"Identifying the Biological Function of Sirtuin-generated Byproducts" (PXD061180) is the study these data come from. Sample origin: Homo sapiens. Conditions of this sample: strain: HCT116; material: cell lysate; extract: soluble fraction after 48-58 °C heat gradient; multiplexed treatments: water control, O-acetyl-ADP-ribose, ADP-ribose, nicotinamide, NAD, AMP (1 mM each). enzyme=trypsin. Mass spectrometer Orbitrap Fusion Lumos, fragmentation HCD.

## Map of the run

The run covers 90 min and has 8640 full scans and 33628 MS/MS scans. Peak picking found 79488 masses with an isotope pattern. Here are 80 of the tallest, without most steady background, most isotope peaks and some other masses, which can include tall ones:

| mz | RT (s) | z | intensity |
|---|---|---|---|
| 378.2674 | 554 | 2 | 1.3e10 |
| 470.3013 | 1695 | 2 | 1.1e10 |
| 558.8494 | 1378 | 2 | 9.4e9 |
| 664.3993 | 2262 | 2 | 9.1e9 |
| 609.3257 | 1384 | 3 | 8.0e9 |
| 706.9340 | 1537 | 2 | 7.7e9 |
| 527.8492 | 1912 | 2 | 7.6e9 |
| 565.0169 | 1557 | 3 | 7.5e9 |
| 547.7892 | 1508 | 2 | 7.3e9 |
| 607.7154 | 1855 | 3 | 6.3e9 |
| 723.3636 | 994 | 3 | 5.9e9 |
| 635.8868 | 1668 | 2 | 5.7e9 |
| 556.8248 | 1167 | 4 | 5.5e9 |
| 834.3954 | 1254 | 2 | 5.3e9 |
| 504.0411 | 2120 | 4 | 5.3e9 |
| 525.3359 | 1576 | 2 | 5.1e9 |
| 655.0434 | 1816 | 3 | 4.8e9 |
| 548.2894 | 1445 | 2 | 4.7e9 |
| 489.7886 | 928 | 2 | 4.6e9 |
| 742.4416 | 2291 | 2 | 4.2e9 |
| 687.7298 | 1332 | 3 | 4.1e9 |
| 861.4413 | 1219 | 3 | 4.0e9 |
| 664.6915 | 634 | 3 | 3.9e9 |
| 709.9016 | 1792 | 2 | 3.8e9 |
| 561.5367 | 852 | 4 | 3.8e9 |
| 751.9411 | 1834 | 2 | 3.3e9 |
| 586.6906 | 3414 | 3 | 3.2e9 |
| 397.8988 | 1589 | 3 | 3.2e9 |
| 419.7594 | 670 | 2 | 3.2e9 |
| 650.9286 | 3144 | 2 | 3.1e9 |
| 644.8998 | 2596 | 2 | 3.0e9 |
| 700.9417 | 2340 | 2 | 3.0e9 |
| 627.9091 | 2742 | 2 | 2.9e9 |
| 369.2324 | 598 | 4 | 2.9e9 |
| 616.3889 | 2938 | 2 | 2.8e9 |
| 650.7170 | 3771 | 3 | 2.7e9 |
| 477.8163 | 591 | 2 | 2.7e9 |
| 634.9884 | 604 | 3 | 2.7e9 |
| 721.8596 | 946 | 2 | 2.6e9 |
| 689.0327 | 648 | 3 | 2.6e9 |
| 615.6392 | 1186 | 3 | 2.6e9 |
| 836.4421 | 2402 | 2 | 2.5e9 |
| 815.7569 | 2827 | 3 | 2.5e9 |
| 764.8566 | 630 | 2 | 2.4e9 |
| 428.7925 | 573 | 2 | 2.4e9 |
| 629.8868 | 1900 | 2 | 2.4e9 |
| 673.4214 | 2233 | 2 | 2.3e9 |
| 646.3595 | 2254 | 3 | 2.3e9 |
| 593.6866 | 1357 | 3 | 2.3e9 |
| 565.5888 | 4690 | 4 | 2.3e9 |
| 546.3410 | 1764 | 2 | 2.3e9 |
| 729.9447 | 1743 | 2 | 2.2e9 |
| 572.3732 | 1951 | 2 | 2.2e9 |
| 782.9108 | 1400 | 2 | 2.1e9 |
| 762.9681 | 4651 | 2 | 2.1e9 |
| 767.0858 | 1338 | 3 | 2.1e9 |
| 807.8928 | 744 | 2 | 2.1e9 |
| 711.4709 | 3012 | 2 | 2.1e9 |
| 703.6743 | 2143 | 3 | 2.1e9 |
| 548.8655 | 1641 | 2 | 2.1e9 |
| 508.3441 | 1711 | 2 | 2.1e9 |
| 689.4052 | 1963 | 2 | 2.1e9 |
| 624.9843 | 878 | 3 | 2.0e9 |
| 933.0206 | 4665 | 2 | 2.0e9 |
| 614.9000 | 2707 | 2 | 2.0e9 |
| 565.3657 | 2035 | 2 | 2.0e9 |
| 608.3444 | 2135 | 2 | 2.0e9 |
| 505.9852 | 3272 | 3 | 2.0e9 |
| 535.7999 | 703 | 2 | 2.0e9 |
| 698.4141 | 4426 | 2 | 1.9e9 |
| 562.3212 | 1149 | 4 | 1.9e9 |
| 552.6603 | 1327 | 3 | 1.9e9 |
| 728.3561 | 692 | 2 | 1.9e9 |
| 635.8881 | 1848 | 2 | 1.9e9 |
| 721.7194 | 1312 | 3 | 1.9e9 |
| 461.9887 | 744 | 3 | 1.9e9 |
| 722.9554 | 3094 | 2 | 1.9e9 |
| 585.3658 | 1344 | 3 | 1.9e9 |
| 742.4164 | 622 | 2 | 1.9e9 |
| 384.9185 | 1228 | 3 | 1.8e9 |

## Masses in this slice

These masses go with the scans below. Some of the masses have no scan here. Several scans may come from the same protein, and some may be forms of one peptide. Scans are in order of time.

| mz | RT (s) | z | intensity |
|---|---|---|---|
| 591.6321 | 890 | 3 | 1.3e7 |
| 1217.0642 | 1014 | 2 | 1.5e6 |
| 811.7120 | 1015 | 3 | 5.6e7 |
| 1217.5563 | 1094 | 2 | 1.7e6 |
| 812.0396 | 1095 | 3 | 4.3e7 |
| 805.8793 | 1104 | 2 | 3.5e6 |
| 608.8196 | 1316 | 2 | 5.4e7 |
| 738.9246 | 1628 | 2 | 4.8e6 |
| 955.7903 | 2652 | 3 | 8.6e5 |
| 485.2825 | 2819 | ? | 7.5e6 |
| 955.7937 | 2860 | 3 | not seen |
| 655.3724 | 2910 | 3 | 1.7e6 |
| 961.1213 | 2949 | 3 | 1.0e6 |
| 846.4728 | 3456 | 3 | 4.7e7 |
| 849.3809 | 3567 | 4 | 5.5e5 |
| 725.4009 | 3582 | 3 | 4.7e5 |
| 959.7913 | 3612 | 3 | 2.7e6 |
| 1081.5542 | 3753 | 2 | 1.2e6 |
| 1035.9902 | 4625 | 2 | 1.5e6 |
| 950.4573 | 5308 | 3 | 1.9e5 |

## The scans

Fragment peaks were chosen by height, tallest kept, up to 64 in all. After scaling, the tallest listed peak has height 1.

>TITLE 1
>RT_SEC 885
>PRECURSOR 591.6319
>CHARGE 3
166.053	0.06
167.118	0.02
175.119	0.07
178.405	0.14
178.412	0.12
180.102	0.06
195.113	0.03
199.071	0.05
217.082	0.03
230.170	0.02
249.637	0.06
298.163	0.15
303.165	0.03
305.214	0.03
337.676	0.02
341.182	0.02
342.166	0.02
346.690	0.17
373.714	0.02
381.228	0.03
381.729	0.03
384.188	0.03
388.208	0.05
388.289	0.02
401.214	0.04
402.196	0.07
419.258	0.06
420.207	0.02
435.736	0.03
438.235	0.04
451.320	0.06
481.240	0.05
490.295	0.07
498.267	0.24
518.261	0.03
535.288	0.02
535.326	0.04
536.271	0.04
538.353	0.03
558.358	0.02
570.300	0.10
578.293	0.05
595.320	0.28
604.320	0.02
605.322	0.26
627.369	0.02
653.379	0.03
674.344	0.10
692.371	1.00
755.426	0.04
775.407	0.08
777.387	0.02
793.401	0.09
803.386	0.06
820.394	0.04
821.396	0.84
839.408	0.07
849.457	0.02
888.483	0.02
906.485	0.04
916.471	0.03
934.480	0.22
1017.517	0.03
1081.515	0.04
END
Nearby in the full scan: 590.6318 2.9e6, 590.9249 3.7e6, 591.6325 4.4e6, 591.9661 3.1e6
Sequence: (tmtpro)-NADSELM(ox)PPPPER
Est. probability: 99%
Source protein: Telomerase Cajal body protein 1 (WRAP53, Q9BUR4)
Labelled peaks:
167.12 PP-CO internal
175.12 y_1
195.11 PP internal
199.07 SE-H2O internal
217.08 SE internal
249.64 y_4++
298.16 y_5++
305.21 cleaved tag
346.69 y_6++
384.19 y_3-NH3
388.21 y_7-CH4SO++
401.21 y_3
419.26 b_1
420.21 y_7++
481.24 y_4-NH3
490.30 b_2
498.27 y_4
518.26 PPPPE internal
570.30 precursor-CH4SO+++
578.29 y_5-NH3
595.32 y_5
605.32 b_3
674.34 b_4-H2O
692.37 y_6
775.41 y_7-CH4SO
793.40 a_5
803.39 b_5-H2O
821.40 b_5
839.41 y_7
906.49 a_6
916.47 b_6-H2O
934.48 b_6
1017.52 b_7-CH4SO
1081.52 b_7

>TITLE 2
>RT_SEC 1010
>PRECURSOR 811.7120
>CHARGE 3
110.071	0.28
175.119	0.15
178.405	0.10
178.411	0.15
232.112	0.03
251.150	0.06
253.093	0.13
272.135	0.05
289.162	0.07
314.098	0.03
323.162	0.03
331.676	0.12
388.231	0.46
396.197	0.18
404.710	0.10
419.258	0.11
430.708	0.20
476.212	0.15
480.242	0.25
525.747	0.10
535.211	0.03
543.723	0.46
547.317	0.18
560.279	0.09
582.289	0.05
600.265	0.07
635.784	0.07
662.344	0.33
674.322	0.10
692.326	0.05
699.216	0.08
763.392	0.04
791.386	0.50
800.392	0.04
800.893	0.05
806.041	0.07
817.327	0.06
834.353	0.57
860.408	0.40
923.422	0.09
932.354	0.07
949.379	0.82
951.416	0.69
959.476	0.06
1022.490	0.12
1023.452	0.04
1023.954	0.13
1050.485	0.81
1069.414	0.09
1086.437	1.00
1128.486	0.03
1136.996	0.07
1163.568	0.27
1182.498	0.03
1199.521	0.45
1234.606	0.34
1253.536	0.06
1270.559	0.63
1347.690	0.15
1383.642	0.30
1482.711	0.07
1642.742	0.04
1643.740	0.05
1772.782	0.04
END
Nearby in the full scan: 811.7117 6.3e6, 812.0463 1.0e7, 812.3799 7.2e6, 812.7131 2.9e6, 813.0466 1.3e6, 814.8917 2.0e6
Sequence: (tmtpro)-NQDEC(cam)VIALHDC(cam)NGDVNR
Est. probability: 99%
Source protein: Ubiquitin-associated protein 2-like (UBAP2L, Q14157)
Labelled peaks:
110.07 imm(H)
175.12 y_1
251.15 LH internal
253.09 HD internal
272.14 y_2-NH3
289.16 y_2
388.23 y_3
419.26 b_1
535.21 y_9-NH3++
543.72 y_9++
547.32 b_2
560.28 y_5
600.27 y_10++
635.78 y_11++
662.34 b_3
674.32 y_6
692.33 y_12++
763.39 a_4
791.39 b_4
800.39 b_11++
800.89 b_11++ isotope
806.04 precursor-NH3+++
817.33 y_7-NH3
834.35 y_7
923.42 a_5
932.35 y_8-NH3
949.38 y_8
951.42 b_5
1022.49 a_6
1023.45 b_15++
1050.49 b_6
1069.41 y_9-NH3
1086.44 y_9
1163.57 b_7
1182.50 y_10-NH3
1199.52 y_10
1234.61 b_8
1253.54 y_11-NH3
1270.56 y_11
1347.69 b_9
1383.64 y_12
1482.71 y_13
1642.74 y_14
1643.74 y_14 isotope

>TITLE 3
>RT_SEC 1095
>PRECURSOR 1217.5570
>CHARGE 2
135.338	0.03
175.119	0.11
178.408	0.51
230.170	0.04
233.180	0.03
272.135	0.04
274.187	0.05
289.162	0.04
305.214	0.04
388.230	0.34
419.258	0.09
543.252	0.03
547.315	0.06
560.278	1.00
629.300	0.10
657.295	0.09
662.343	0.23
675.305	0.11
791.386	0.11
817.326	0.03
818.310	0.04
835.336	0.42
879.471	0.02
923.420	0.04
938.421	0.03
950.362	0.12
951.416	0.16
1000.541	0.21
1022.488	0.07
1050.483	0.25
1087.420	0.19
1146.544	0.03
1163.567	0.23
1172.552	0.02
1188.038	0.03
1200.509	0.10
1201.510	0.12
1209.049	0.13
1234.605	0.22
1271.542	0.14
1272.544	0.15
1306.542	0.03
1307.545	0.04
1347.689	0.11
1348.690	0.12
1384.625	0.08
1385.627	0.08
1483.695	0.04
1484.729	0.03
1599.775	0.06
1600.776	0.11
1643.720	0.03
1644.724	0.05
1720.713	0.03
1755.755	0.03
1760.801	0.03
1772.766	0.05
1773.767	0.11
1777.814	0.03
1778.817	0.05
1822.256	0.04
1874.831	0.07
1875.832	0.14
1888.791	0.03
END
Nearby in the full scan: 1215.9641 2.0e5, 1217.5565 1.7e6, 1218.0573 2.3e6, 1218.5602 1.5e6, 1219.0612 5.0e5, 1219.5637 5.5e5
Relative to scan 2, the neutral mass is about 0.99 Da heavier. The peaks in common include scan 2's b_6, b_7, b_8, b_9, y_1, y_2, y_3 and y_5. Shifted by that mass: that scan's y_6 to 675.31, y_7 to 835.34, y_8 to 950.36, y_9 to 1087.42, y_10 to 1200.51.
Sequence: (tmtpro)-NQDEC(cam)VIALHDC(cam)N(deam)GDVNR
Est. probability: 99%
Source protein: Ubiquitin-associated protein 2-like (UBAP2L, Q14157)
Labelled peaks:
175.12 y_1
272.14 y_2-NH3
289.16 y_2
305.21 cleaved tag
388.23 y_3
419.26 b_1
543.25 y_5-NH3
547.32 b_2
560.28 y_5
657.30 y_6-H2O
662.34 b_3
675.31 y_6
791.39 b_4
817.33 y_7-H2O
818.31 y_7-NH3
835.34 y_7
923.42 a_5
950.36 y_8
951.42 b_5
1022.49 a_6
1050.48 b_6
1087.42 y_9
1146.54 b_7-NH3
1163.57 b_7
1200.51 y_10
1201.51 y_10 isotope
1209.05 precursor-NH3++
1234.61 b_8
1271.54 y_11
1272.54 y_11 isotope
1347.69 b_9
1348.69 b_9 isotope
1384.63 y_12
1385.63 y_12 isotope
1483.70 y_13
1599.78 b_11
1600.78 b_11 isotope
1643.72 y_14
1644.72 y_14 isotope
1755.76 y_15-NH3
1772.77 y_15
1874.83 b_13
1875.83 b_13 isotope

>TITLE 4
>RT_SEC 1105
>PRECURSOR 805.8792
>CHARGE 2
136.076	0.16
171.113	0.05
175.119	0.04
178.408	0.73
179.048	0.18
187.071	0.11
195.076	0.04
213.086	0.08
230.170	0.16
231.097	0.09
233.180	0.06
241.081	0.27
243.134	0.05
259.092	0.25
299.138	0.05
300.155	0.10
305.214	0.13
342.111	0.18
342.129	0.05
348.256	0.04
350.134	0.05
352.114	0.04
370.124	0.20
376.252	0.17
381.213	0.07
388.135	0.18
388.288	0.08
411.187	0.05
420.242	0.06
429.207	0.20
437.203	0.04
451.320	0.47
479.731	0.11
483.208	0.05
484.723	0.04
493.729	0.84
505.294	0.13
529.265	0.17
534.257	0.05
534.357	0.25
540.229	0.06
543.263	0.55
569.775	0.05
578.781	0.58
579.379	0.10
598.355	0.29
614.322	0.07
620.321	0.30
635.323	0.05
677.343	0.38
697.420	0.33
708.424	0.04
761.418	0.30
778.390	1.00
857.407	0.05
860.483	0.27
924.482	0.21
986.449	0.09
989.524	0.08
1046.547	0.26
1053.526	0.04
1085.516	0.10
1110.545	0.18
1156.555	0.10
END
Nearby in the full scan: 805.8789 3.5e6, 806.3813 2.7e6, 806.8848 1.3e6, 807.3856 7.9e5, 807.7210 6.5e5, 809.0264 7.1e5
Sequence: EEELGEYYM(ox)K(tmtpro)
Est. probability: 99%
Source protein: Transcription elongation factor SPT5 (SUPT5H, O00267)
Labelled peaks:
136.08 imm(Y)
231.10 a_2
241.08 b_2-H2O
259.09 b_2
300.16 ELG internal
305.21 cleaved tag
350.13 GEY internal
370.12 b_3-H2O
388.14 b_3
451.32 y_1
483.21 b_4-H2O
534.36 y_2-CH4SO
540.23 b_5-H2O
598.36 y_2
697.42 y_3-CH4SO
761.42 y_3
860.48 y_4-CH4SO
924.48 y_4
989.52 y_5-CH4SO
1046.55 y_6-CH4SO
1053.53 y_5
1110.55 y_6

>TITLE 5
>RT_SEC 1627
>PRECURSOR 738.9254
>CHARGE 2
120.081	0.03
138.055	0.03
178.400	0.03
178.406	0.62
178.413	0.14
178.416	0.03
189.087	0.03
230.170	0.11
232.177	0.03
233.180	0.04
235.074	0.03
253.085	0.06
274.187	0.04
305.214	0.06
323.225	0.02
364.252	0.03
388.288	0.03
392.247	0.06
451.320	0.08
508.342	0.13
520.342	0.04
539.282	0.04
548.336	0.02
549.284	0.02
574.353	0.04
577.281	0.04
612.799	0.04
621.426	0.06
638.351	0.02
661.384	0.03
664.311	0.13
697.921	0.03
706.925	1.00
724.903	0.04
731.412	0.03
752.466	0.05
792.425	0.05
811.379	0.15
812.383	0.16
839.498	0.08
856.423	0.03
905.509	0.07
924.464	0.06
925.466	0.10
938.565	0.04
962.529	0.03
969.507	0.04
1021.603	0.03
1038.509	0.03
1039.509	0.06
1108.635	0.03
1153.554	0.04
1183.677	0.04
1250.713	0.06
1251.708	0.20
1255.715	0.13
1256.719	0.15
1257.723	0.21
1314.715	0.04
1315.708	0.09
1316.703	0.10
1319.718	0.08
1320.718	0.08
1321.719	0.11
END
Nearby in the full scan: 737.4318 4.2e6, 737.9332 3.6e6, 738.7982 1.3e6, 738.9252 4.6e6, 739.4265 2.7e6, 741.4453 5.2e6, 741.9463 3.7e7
Sequence: (tmtpro)-SM(ox)VSMLGK(tmtpro)
Est. probability: 90%
Source protein: Ubiquitin-associated protein 2-like (UBAP2L, Q14157)
Labelled peaks:
305.21 cleaved tag
364.25 a_1
392.25 b_1
451.32 y_1
508.34 y_2
539.28 b_2
574.35 b_3-CH4SO
621.43 y_3
638.35 b_3
661.38 b_4-CH4SO
706.93 precursor-CH4SO++
752.47 y_4
792.43 b_5-CH4SO
839.50 y_5
856.42 b_5
905.51 b_6-CH4SO
938.57 y_6
962.53 b_7-CH4SO
969.51 b_6
1021.60 y_7-CH4SO

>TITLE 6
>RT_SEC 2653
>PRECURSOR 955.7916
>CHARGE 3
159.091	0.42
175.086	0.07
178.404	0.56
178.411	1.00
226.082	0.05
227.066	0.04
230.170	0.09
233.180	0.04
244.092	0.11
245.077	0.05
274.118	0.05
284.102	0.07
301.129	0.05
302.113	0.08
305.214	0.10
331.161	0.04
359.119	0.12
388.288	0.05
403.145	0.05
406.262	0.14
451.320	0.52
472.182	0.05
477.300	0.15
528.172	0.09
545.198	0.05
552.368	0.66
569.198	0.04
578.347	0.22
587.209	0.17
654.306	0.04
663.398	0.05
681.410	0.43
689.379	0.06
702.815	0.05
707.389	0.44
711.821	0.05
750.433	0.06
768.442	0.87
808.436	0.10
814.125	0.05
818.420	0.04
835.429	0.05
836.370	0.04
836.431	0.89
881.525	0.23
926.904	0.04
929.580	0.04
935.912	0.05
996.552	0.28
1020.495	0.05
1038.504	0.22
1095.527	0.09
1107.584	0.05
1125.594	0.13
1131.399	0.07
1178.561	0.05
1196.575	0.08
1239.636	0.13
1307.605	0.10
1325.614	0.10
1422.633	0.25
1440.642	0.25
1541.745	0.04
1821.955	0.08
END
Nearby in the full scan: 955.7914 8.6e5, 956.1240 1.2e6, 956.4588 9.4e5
Sequence: (tmtpro)-TATEEW(ox)GTEDWNEDLSETK(tmtpro)
Est. probability: 90%
Source protein: Ubiquitin-associated protein 2-like (UBAP2L, Q14157)
Labelled peaks:
159.09 imm(W)
226.08 NE-H2O internal
227.07 ED-H2O internal
244.09 NE internal
245.08 ED internal
274.12 DW-CO internal
301.13 WN internal
302.11 DW internal
305.21 cleaved tag
359.12 NED internal
403.15 GTED internal
406.26 b_1
451.32 y_1
477.30 b_2
545.20 EDWN internal
552.37 y_2
578.35 b_3
663.40 y_3-H2O
681.41 y_3
689.38 b_4-H2O
707.39 b_4
750.43 y_4-H2O
768.44 y_4
808.44 a_5
818.42 b_5-H2O
836.43 b_5
881.53 y_5
996.55 y_6
1020.50 b_6-H2O
1038.50 b_6
1095.53 b_7
1107.58 y_7-H2O
1125.59 y_7
1178.56 b_8-H2O
1196.58 b_8
1239.64 y_8
1307.61 b_9-H2O
1325.61 b_9
1422.63 b_10-H2O
1440.64 b_10

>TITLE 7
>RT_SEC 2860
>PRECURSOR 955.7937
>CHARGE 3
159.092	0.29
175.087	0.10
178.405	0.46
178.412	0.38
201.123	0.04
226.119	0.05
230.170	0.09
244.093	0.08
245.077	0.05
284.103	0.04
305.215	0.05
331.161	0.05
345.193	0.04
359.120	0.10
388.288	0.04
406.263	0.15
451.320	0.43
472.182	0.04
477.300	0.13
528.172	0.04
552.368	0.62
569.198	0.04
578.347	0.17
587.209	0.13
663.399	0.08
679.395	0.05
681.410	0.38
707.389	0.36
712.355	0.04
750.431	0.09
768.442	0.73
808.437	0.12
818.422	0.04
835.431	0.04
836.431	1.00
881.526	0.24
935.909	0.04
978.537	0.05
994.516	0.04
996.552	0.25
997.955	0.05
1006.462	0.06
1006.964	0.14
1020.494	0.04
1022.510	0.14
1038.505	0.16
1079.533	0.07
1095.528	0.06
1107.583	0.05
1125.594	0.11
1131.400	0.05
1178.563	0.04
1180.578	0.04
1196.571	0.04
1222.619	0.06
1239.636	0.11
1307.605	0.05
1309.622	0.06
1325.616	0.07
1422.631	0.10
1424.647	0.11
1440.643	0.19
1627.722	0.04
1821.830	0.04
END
The same precursor as scan 6, but 3 min later. Recurring here: scan 6's y_1, y_2, y_3, y_4, y_5, y_6, y_7 and y_8.
Sequence: (tmtpro)-TATEEW(ox)GTEDWNEDLSETK(tmtpro)
Est. probability: 75%
Source protein: Ubiquitin-associated protein 2-like (UBAP2L, Q14157), if the peptide is right
Labelled peaks:
159.09 imm(W)
201.12 LS internal
244.09 NE internal
245.08 ED internal
305.22 cleaved tag
359.12 NED internal
406.26 b_1
451.32 y_1
477.30 b_2
552.37 y_2
578.35 b_3
663.40 y_3-H2O
679.40 a_4
681.41 y_3
707.39 b_4
750.43 y_4-H2O
768.44 y_4
808.44 a_5
818.42 b_5-H2O
836.43 b_5
881.53 y_5
978.54 y_6-H2O
996.55 y_6
1006.46 y_14-H2O++
1006.96 y_14-NH3++
1020.49 b_6-H2O
1038.51 b_6
1095.53 b_7
1107.58 y_7-H2O
1125.59 y_7
1178.56 b_8-H2O
1196.57 b_8
1222.62 y_8-NH3
1239.64 y_8
1307.61 b_9-H2O
1325.62 b_9
1422.63 b_10-H2O
1440.64 b_10

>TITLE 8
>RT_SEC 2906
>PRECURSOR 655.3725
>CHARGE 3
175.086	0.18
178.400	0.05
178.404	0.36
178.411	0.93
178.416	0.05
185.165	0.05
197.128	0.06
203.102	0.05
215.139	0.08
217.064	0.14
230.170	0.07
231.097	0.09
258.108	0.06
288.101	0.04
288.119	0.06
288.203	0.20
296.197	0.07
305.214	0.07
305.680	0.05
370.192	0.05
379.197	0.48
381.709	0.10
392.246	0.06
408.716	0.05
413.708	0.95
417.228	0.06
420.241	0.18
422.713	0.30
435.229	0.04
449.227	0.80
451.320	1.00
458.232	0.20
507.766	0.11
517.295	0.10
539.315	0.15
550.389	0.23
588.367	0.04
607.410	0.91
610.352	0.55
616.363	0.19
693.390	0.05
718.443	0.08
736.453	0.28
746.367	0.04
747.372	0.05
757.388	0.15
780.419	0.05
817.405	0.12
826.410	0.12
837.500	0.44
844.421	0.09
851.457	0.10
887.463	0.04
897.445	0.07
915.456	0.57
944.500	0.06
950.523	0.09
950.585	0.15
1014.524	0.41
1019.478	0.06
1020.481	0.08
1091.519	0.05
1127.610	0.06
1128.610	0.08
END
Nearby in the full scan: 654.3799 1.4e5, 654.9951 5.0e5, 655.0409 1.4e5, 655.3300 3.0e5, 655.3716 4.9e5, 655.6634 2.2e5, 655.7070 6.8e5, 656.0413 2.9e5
Sequence: (tmtpro)-SFAM(ox)SAVITEGVK(tmtpro)
Est. probability: 99%
Source protein: Transcription elongation factor SPT5 (SUPT5H, O00267)
Labelled peaks:
197.13 IT-H2O internal
203.10 TE-CO internal
215.14 IT internal
231.10 TE internal
288.12 TEG internal
305.21 cleaved tag
392.25 b_1
451.32 y_1
539.32 b_2
550.39 y_2
607.41 y_3
610.35 b_3
693.39 b_4-CH4SO
718.44 y_4-H2O
736.45 y_4
757.39 b_4
780.42 b_5-CH4SO
826.41 b_5-H2O
837.50 y_5
844.42 b_5
851.46 b_6-CH4SO
887.46 a_6
897.45 b_6-H2O
915.46 b_6
950.52 b_7-CH4SO
950.59 y_6
1014.52 b_7
1127.61 b_8
1128.61 b_8 isotope

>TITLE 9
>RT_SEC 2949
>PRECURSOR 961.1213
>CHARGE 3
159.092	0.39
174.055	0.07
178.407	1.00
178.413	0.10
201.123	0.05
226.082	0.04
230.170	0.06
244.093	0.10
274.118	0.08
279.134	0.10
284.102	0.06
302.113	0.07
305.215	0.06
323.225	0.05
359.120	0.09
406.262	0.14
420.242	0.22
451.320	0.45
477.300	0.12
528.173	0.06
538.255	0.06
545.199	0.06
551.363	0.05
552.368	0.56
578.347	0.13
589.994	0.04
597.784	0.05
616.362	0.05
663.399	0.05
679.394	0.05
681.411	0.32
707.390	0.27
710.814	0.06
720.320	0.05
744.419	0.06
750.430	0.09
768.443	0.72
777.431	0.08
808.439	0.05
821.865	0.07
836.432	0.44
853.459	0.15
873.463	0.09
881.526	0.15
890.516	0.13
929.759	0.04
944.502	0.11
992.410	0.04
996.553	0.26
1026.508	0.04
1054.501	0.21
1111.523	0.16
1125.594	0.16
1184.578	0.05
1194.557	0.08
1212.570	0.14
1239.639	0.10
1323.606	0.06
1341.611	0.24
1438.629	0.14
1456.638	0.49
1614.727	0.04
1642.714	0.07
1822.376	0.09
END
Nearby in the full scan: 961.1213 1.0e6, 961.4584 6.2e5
Compared with scan 6, this peptide measures about 15.99 Da heavier. Shared peaks include that scan's y_1, y_2, y_3, y_4, y_5, y_6, y_7 and y_8. Moved by the same mass: scan 6's b_6 to 1054.50, b_7 to 1111.52, b_8 to 1212.57, b_9 to 1341.61, b_10 to 1456.64.
Sequence: (tmtpro)-TATEEW(diox)GTEDWNEDLSETK(tmtpro)
Est. probability: 90%
Source protein: Ubiquitin-associated protein 2-like (UBAP2L, Q14157)
Labelled peaks:
159.09 imm(W)
201.12 LS internal
226.08 NE-H2O internal
244.09 NE internal
274.12 DW-CO internal
302.11 DW internal
305.22 cleaved tag
359.12 NED internal
406.26 b_1
451.32 y_1
477.30 b_2
545.20 EDWN internal
552.37 y_2
578.35 b_3
663.40 y_3-H2O
679.39 a_4
681.41 y_3
707.39 b_4
750.43 y_4-H2O
768.44 y_4
808.44 a_5
836.43 b_5
881.53 y_5
996.55 y_6
1026.51 a_6
1054.50 b_6
1111.52 b_7
1125.59 y_7
1184.58 a_8
1194.56 b_8-H2O
1212.57 b_8
1239.64 y_8
1323.61 b_9-H2O
1341.61 b_9
1438.63 b_10-H2O
1456.64 b_10
1614.73 a_11
1642.71 b_11

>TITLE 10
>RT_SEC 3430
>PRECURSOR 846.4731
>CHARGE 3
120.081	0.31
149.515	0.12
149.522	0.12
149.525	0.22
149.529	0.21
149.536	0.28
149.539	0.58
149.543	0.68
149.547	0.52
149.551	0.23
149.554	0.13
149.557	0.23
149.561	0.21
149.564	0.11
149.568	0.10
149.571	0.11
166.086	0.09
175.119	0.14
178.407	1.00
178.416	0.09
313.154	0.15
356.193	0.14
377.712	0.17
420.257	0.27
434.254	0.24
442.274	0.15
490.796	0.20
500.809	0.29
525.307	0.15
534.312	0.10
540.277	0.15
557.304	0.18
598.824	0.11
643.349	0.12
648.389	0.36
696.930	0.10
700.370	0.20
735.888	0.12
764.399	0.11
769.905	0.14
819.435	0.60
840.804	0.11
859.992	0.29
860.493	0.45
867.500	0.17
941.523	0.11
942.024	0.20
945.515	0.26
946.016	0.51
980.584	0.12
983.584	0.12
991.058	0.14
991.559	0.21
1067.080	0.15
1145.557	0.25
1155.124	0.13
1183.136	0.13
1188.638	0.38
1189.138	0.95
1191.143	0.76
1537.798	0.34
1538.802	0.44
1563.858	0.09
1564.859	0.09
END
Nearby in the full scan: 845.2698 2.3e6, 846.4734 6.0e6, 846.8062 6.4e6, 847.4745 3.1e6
Sequence: (tmtpro)-TLEPVRPPVVPNDYVPSPTR
Est. probability: 90%
Source protein: Abl interactor 2 (ABI2, Q9NYB9)
Labelled peaks:
175.12 y_1
356.19 y_3-NH3
500.81 b_6++
540.28 y_5-NH3
557.30 y_5
648.39 b_3
696.93 b_10++
819.44 y_7
840.80 precursor-NH3+++
859.99 b_13++
860.49 b_13++ isotope
941.52 b_14++
942.02 b_14++ isotope
945.52 y_17++
946.02 y_17++ isotope
983.58 b_6-NH3
991.06 b_15++
991.56 b_15++ isotope
1145.56 y_10
1537.80 y_14
1538.80 y_14 isotope

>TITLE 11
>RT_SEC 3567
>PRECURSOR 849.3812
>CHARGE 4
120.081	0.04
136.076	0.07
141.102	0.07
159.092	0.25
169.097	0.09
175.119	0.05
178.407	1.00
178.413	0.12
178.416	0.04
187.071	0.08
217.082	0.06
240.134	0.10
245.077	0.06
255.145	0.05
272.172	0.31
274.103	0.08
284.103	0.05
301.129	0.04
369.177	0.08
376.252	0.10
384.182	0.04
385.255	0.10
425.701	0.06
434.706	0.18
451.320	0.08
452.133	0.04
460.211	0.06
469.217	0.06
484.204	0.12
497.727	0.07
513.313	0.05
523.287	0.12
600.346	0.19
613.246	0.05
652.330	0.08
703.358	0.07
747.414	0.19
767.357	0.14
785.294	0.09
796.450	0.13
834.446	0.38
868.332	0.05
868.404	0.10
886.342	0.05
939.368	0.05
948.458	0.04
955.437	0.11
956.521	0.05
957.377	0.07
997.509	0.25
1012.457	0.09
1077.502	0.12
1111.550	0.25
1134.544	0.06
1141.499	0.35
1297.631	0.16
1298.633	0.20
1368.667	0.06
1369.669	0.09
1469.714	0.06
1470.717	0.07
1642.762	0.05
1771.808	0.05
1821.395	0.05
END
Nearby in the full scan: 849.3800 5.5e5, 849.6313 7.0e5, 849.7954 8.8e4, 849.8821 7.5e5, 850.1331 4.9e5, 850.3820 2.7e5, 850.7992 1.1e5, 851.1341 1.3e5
Sequence: (tmtpro)-AM(ox)EDTSGEPAAEDEGDTAWNYSFSQLPR
Est. probability: 99%
Source protein: Telomerase Cajal body protein 1 (WRAP53, Q9BUR4)
Labelled peaks:
120.08 imm(F)
136.08 imm(Y)
141.10 PA-CO internal
159.09 imm(W)
169.10 PA internal
175.12 y_1
187.07 GE internal
217.08 DT internal
240.13 PAA internal
245.08 ED internal
255.15 y_2-NH3
272.17 y_2
274.10 SGE internal
301.13 WN internal
369.18 EPAA internal
376.25 b_1
385.26 y_3
484.20 PAAED internal
513.31 y_4
523.29 b_2
600.35 y_5
613.25 PAAEDE internal
652.33 b_3
703.36 b_4-CH4SO
747.41 y_6
767.36 b_4
834.45 y_7
868.40 b_5
948.46 b_7-CH4SO
955.44 b_6
997.51 y_8
1012.46 b_7
1077.50 b_8-CH4SO
1111.55 y_9
1141.50 b_8
1297.63 y_10
1298.63 y_10 isotope
1368.67 y_11
1369.67 y_11 isotope
1469.71 y_12
1470.72 y_12 isotope

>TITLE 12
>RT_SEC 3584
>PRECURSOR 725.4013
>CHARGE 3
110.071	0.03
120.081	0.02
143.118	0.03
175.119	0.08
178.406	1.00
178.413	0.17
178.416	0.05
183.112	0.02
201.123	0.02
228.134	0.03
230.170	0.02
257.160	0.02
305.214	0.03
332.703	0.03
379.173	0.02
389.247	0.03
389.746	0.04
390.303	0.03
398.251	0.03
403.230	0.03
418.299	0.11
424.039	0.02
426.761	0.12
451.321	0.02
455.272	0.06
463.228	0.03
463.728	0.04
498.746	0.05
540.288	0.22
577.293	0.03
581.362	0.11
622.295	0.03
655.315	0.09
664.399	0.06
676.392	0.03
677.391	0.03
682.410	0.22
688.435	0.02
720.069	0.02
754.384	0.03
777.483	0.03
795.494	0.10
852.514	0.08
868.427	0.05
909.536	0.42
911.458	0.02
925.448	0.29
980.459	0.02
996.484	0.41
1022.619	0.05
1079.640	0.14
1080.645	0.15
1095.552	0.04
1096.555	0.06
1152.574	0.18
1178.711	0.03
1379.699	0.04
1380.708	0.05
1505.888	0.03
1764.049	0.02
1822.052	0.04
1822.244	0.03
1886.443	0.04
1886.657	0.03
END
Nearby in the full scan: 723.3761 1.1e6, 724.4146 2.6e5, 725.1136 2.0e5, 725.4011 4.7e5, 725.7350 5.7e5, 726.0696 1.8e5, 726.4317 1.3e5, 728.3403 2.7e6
Sequence: (tmtpro)-IYTLGGLGVAGNVDHVER
Est. probability: 99%
Source protein: Kelch-like protein 29 (KLHL29, Q96CT2)
Labelled peaks:
110.07 imm(H)
175.12 y_1
228.13 LGG internal
305.21 cleaved tag
390.30 a_1
403.23 y_3
418.30 b_1
463.23 y_8++
498.75 y_9++
540.29 y_4
581.36 b_2
655.32 y_5
664.40 b_3-H2O
682.41 b_3
754.38 y_6
777.48 b_4-H2O
795.49 b_4
852.51 b_5
868.43 y_7
909.54 b_6
925.45 y_8
996.48 y_9
1022.62 b_7
1079.64 b_8
1080.65 b_8 isotope
1095.55 y_10
1152.57 y_11
1178.71 b_9
1379.70 y_14
1380.71 y_14 isotope

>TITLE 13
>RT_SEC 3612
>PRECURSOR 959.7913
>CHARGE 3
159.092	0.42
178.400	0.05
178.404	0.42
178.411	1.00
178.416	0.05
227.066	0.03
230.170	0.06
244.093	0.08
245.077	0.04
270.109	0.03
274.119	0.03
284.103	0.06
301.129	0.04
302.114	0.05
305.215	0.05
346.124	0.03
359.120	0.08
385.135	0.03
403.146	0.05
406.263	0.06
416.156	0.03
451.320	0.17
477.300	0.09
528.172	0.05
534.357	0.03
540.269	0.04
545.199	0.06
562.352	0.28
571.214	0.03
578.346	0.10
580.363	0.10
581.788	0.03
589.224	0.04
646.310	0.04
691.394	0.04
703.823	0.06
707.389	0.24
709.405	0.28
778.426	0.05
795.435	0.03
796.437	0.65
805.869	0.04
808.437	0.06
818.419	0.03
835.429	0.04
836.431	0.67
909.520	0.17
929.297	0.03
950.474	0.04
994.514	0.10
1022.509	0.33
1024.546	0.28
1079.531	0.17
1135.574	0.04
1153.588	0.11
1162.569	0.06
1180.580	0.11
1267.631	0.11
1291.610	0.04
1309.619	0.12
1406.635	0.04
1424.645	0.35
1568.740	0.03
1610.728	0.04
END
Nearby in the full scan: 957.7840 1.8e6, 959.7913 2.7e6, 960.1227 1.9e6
Relative to scan 9, this peptide measures about 3.99 Da lighter. Shared peaks include scan 9's b_1, b_2, b_3, b_4, b_5 and y_1.
Sequence: (tmtpro)-TATEEWGTEDWNEDLSET(fo)K(tmtpro)
Est. probability: 90%
Source protein: Ubiquitin-associated protein 2-like (UBAP2L, Q14157)
Labelled peaks:
159.09 imm(W)
227.07 ED-H2O internal
244.09 NE internal
245.08 ED internal
274.12 DW-CO internal
301.13 WN internal
302.11 DW internal
305.22 cleaved tag
346.12 TED internal
359.12 NED internal
403.15 GTED internal
406.26 b_1
416.16 DWN internal
451.32 y_1
477.30 b_2
545.20 EDWN internal
562.35 y_2-H2O
578.35 b_3
580.36 y_2
691.39 y_3-H2O
707.39 b_4
709.41 y_3
778.43 y_4-H2O
796.44 y_4
808.44 a_5
818.42 b_5-H2O
836.43 b_5
909.52 y_5
994.51 a_6
1022.51 b_6
1024.55 y_6
1079.53 b_7
1135.57 y_7-H2O
1153.59 y_7
1162.57 b_8-H2O
1180.58 b_8
1267.63 y_8
1291.61 b_9-H2O
1309.62 b_9
1406.64 b_10-H2O
1424.65 b_10
1568.74 y_10
1610.73 b_11

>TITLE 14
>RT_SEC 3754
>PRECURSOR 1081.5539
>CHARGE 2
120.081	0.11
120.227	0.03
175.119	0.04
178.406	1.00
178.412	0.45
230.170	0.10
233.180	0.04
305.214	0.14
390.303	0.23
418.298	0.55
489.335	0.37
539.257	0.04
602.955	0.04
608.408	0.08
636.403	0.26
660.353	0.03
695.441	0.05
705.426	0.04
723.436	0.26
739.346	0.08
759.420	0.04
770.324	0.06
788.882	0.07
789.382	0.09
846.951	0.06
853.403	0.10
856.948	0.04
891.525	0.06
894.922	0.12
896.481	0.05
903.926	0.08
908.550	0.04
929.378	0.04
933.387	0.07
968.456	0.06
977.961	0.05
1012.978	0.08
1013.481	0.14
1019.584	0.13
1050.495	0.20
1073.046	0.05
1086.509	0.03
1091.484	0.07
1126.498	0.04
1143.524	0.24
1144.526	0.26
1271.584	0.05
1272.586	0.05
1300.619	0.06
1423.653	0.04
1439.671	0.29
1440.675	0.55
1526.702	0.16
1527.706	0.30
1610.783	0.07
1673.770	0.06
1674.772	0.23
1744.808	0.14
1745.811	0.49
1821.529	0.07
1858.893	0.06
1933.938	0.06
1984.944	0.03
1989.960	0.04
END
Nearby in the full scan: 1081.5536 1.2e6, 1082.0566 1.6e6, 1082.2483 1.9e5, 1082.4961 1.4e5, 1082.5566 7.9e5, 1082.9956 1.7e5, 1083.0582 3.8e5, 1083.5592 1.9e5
Sequence: (tmtpro)-IAFSPAQPLYAC(cam)GSYGR
Est. probability: 99%
Source protein: Telomerase Cajal body protein 1 (WRAP53, Q9BUR4)
Labelled peaks:
120.08 imm(F)
175.12 y_1
305.21 cleaved tag
390.30 a_1
418.30 b_1
489.34 b_2
539.26 y_5
608.41 a_3
636.40 b_3
695.44 a_4
705.43 b_4-H2O
723.44 b_4
770.32 y_7
891.53 b_6
933.39 y_8
1019.58 b_7
1073.05 precursor-NH3++
1126.50 y_10-NH3
1143.52 y_10
1144.53 y_10 isotope
1271.58 y_11
1272.59 y_11 isotope
1439.67 y_13
1526.70 y_14
1673.77 y_15
1744.81 y_16

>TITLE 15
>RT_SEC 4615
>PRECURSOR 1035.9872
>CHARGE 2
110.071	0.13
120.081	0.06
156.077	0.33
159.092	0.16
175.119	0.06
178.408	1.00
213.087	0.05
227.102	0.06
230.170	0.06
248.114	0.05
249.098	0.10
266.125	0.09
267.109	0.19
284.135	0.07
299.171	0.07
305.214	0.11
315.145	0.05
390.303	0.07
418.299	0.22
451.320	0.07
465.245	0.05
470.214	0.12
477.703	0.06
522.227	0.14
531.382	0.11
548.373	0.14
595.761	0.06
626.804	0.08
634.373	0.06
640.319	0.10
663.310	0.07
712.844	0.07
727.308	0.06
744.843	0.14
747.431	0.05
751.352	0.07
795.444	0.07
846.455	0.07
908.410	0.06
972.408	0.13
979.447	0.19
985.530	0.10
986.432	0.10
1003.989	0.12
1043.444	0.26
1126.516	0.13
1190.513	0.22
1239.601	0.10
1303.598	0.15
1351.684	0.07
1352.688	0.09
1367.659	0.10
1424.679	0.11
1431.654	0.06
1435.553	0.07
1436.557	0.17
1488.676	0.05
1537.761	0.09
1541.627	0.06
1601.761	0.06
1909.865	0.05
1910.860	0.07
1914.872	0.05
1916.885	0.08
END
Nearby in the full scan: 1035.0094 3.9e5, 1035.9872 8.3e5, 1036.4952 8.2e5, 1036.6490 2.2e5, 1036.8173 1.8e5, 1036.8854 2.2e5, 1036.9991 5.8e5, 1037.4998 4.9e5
Sequence: (tmtpro)-C(cam)M(ox)DSSAAFLQGLWQH
Est. probability: 99%
Source protein: Multiple inositol polyphosphate phosphatase 1 (MINPP1, Q9UNW1)
Labelled peaks:
110.07 imm(H)
120.08 imm(F)
156.08 y_1
159.09 imm(W)
266.13 y_2-H2O
267.11 y_2-NH3
284.14 y_2
299.17 LQG internal
305.21 cleaved tag
465.25 b_1
470.21 y_3
640.32 y_5
663.31 b_3-CH4SO
727.31 b_3
751.35 y_6-NH3
908.41 b_6-CH4SO
972.41 b_6
979.45 b_7-CH4SO
1003.99 precursor-CH4SO++
1043.44 b_7
1126.52 b_8-CH4SO
1190.51 b_8
1239.60 b_9-CH4SO
1303.60 b_9
1367.66 b_10-CH4SO
1424.68 b_11-CH4SO
1431.65 b_10
1488.68 b_11
1537.76 b_12-CH4SO
1601.76 b_12

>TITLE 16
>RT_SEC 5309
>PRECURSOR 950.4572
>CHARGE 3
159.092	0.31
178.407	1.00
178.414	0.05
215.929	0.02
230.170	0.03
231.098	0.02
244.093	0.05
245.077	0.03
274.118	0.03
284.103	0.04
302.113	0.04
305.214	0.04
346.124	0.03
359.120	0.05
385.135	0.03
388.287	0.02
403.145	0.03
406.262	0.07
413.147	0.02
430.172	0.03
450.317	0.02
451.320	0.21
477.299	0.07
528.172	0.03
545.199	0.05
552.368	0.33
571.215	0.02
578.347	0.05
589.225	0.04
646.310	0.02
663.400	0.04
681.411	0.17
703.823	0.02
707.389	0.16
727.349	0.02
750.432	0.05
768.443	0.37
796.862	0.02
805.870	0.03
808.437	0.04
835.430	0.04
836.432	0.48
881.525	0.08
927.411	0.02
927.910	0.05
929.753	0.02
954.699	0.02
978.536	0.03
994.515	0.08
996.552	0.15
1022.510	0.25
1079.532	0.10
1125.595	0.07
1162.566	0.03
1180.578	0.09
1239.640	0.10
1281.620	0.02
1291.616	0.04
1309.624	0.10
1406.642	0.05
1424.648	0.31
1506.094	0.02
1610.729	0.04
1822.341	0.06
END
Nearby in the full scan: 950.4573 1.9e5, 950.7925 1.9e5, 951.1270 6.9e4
Compared with scan 6, the neutral mass is about 16.00 Da lighter. Shared peaks include scan 6's y_1, y_2, y_3, y_4, y_5, y_6, y_7 and y_8. Shifted by that mass: that scan's b_6 to 1022.51, b_7 to 1079.53, b_8 to 1180.58, b_9 to 1309.62, b_10 to 1424.65.
Sequence: (tmtpro)-TATEEWGTEDWNEDLSETK(tmtpro)
Est. probability: 99%
Source protein: Ubiquitin-associated protein 2-like (UBAP2L, Q14157)
Labelled peaks:
159.09 imm(W)
231.10 TE internal
244.09 NE internal
245.08 ED internal
274.12 DW-CO internal
302.11 DW internal
305.21 cleaved tag
346.12 TED internal
359.12 NED internal
403.15 GTED internal
406.26 b_1
430.17 WNE internal
451.32 y_1
477.30 b_2
545.20 EDWN internal
552.37 y_2
578.35 b_3
663.40 y_3-H2O
681.41 y_3
707.39 b_4
750.43 y_4-H2O
768.44 y_4
808.44 a_5
836.43 b_5
881.53 y_5
978.54 y_6-H2O
994.52 a_6
996.55 y_6
1022.51 b_6
1079.53 b_7
1125.60 y_7
1162.57 b_8-H2O
1180.58 b_8
1239.64 y_8
1281.62 a_9
1291.62 b_9-H2O
1309.62 b_9
1406.64 b_10-H2O
1424.65 b_10
1610.73 b_11

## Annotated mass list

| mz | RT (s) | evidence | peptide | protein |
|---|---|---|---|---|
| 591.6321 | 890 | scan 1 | (tmtpro)-NADSELM(ox)PPPPER | WRAP53 |
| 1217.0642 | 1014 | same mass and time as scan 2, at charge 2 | (tmtpro)-NQDEC(cam)VIALHDC(cam)NGDVNR | UBAP2L |
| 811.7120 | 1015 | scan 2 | (tmtpro)-NQDEC(cam)VIALHDC(cam)NGDVNR | UBAP2L |
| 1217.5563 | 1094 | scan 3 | (tmtpro)-NQDEC(cam)VIALHDC(cam)N(deam)GDVNR | UBAP2L |
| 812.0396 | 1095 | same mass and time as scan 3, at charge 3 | (tmtpro)-NQDEC(cam)VIALHDC(cam)N(deam)GDVNR | UBAP2L |
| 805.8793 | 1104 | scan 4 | EEELGEYYM(ox)K(tmtpro) | SUPT5H |
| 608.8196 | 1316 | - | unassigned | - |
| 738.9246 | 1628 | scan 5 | (tmtpro)-SM(ox)VSMLGK(tmtpro) | UBAP2L |
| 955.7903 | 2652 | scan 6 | (tmtpro)-TATEEW(ox)GTEDWNEDLSETK(tmtpro) | UBAP2L |
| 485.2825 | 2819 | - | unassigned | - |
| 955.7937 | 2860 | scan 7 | (tmtpro)-TATEEW(ox)GTEDWNEDLSETK(tmtpro) (uncertain) | UBAP2L, if the peptide is right |
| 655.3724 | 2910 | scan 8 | (tmtpro)-SFAM(ox)SAVITEGVK(tmtpro) | SUPT5H |
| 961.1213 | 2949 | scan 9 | (tmtpro)-TATEEW(diox)GTEDWNEDLSETK(tmtpro) | UBAP2L |
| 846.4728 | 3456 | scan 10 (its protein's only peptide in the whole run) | (tmtpro)-TLEPVRPPVVPNDYVPSPTR | ABI2 (rests on one peptide) |
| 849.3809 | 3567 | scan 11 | (tmtpro)-AM(ox)EDTSGEPAAEDEGDTAWNYSFSQLPR | WRAP53 |
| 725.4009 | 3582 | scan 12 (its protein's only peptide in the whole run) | (tmtpro)-IYTLGGLGVAGNVDHVER | KLHL29 (rests on one peptide) |
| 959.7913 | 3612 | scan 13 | (tmtpro)-TATEEWGTEDWNEDLSET(fo)K(tmtpro) | UBAP2L |
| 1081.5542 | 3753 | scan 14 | (tmtpro)-IAFSPAQPLYAC(cam)GSYGR | WRAP53 |
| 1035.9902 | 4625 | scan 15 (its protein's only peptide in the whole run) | (tmtpro)-C(cam)M(ox)DSSAAFLQGLWQH | MINPP1 (rests on one peptide) |
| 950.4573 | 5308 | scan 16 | (tmtpro)-TATEEWGTEDWNEDLSETK(tmtpro) | UBAP2L |

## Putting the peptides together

- Scans 1, 11 and 14: 3 peptides of Telomerase Cajal body protein 1 (WRAP53, Q9BUR4). These scans cover residues 35-47, 128-155 and 331-347 of its 548 residues.
- Scans 2, 3, 5, 6, 9, 13 and 16: 3 peptides of Ubiquitin-associated protein 2-like (UBAP2L, Q14157). These scans cover residues 64-81, 239-257 and 337-344 of its 1087 residues. Scan 7 may belong here too.
- Scans 4 and 8: 2 peptides of Transcription elongation factor SPT5 (SUPT5H, O00267). These scans cover residues 134-143 and 375-387 of its 1087 residues.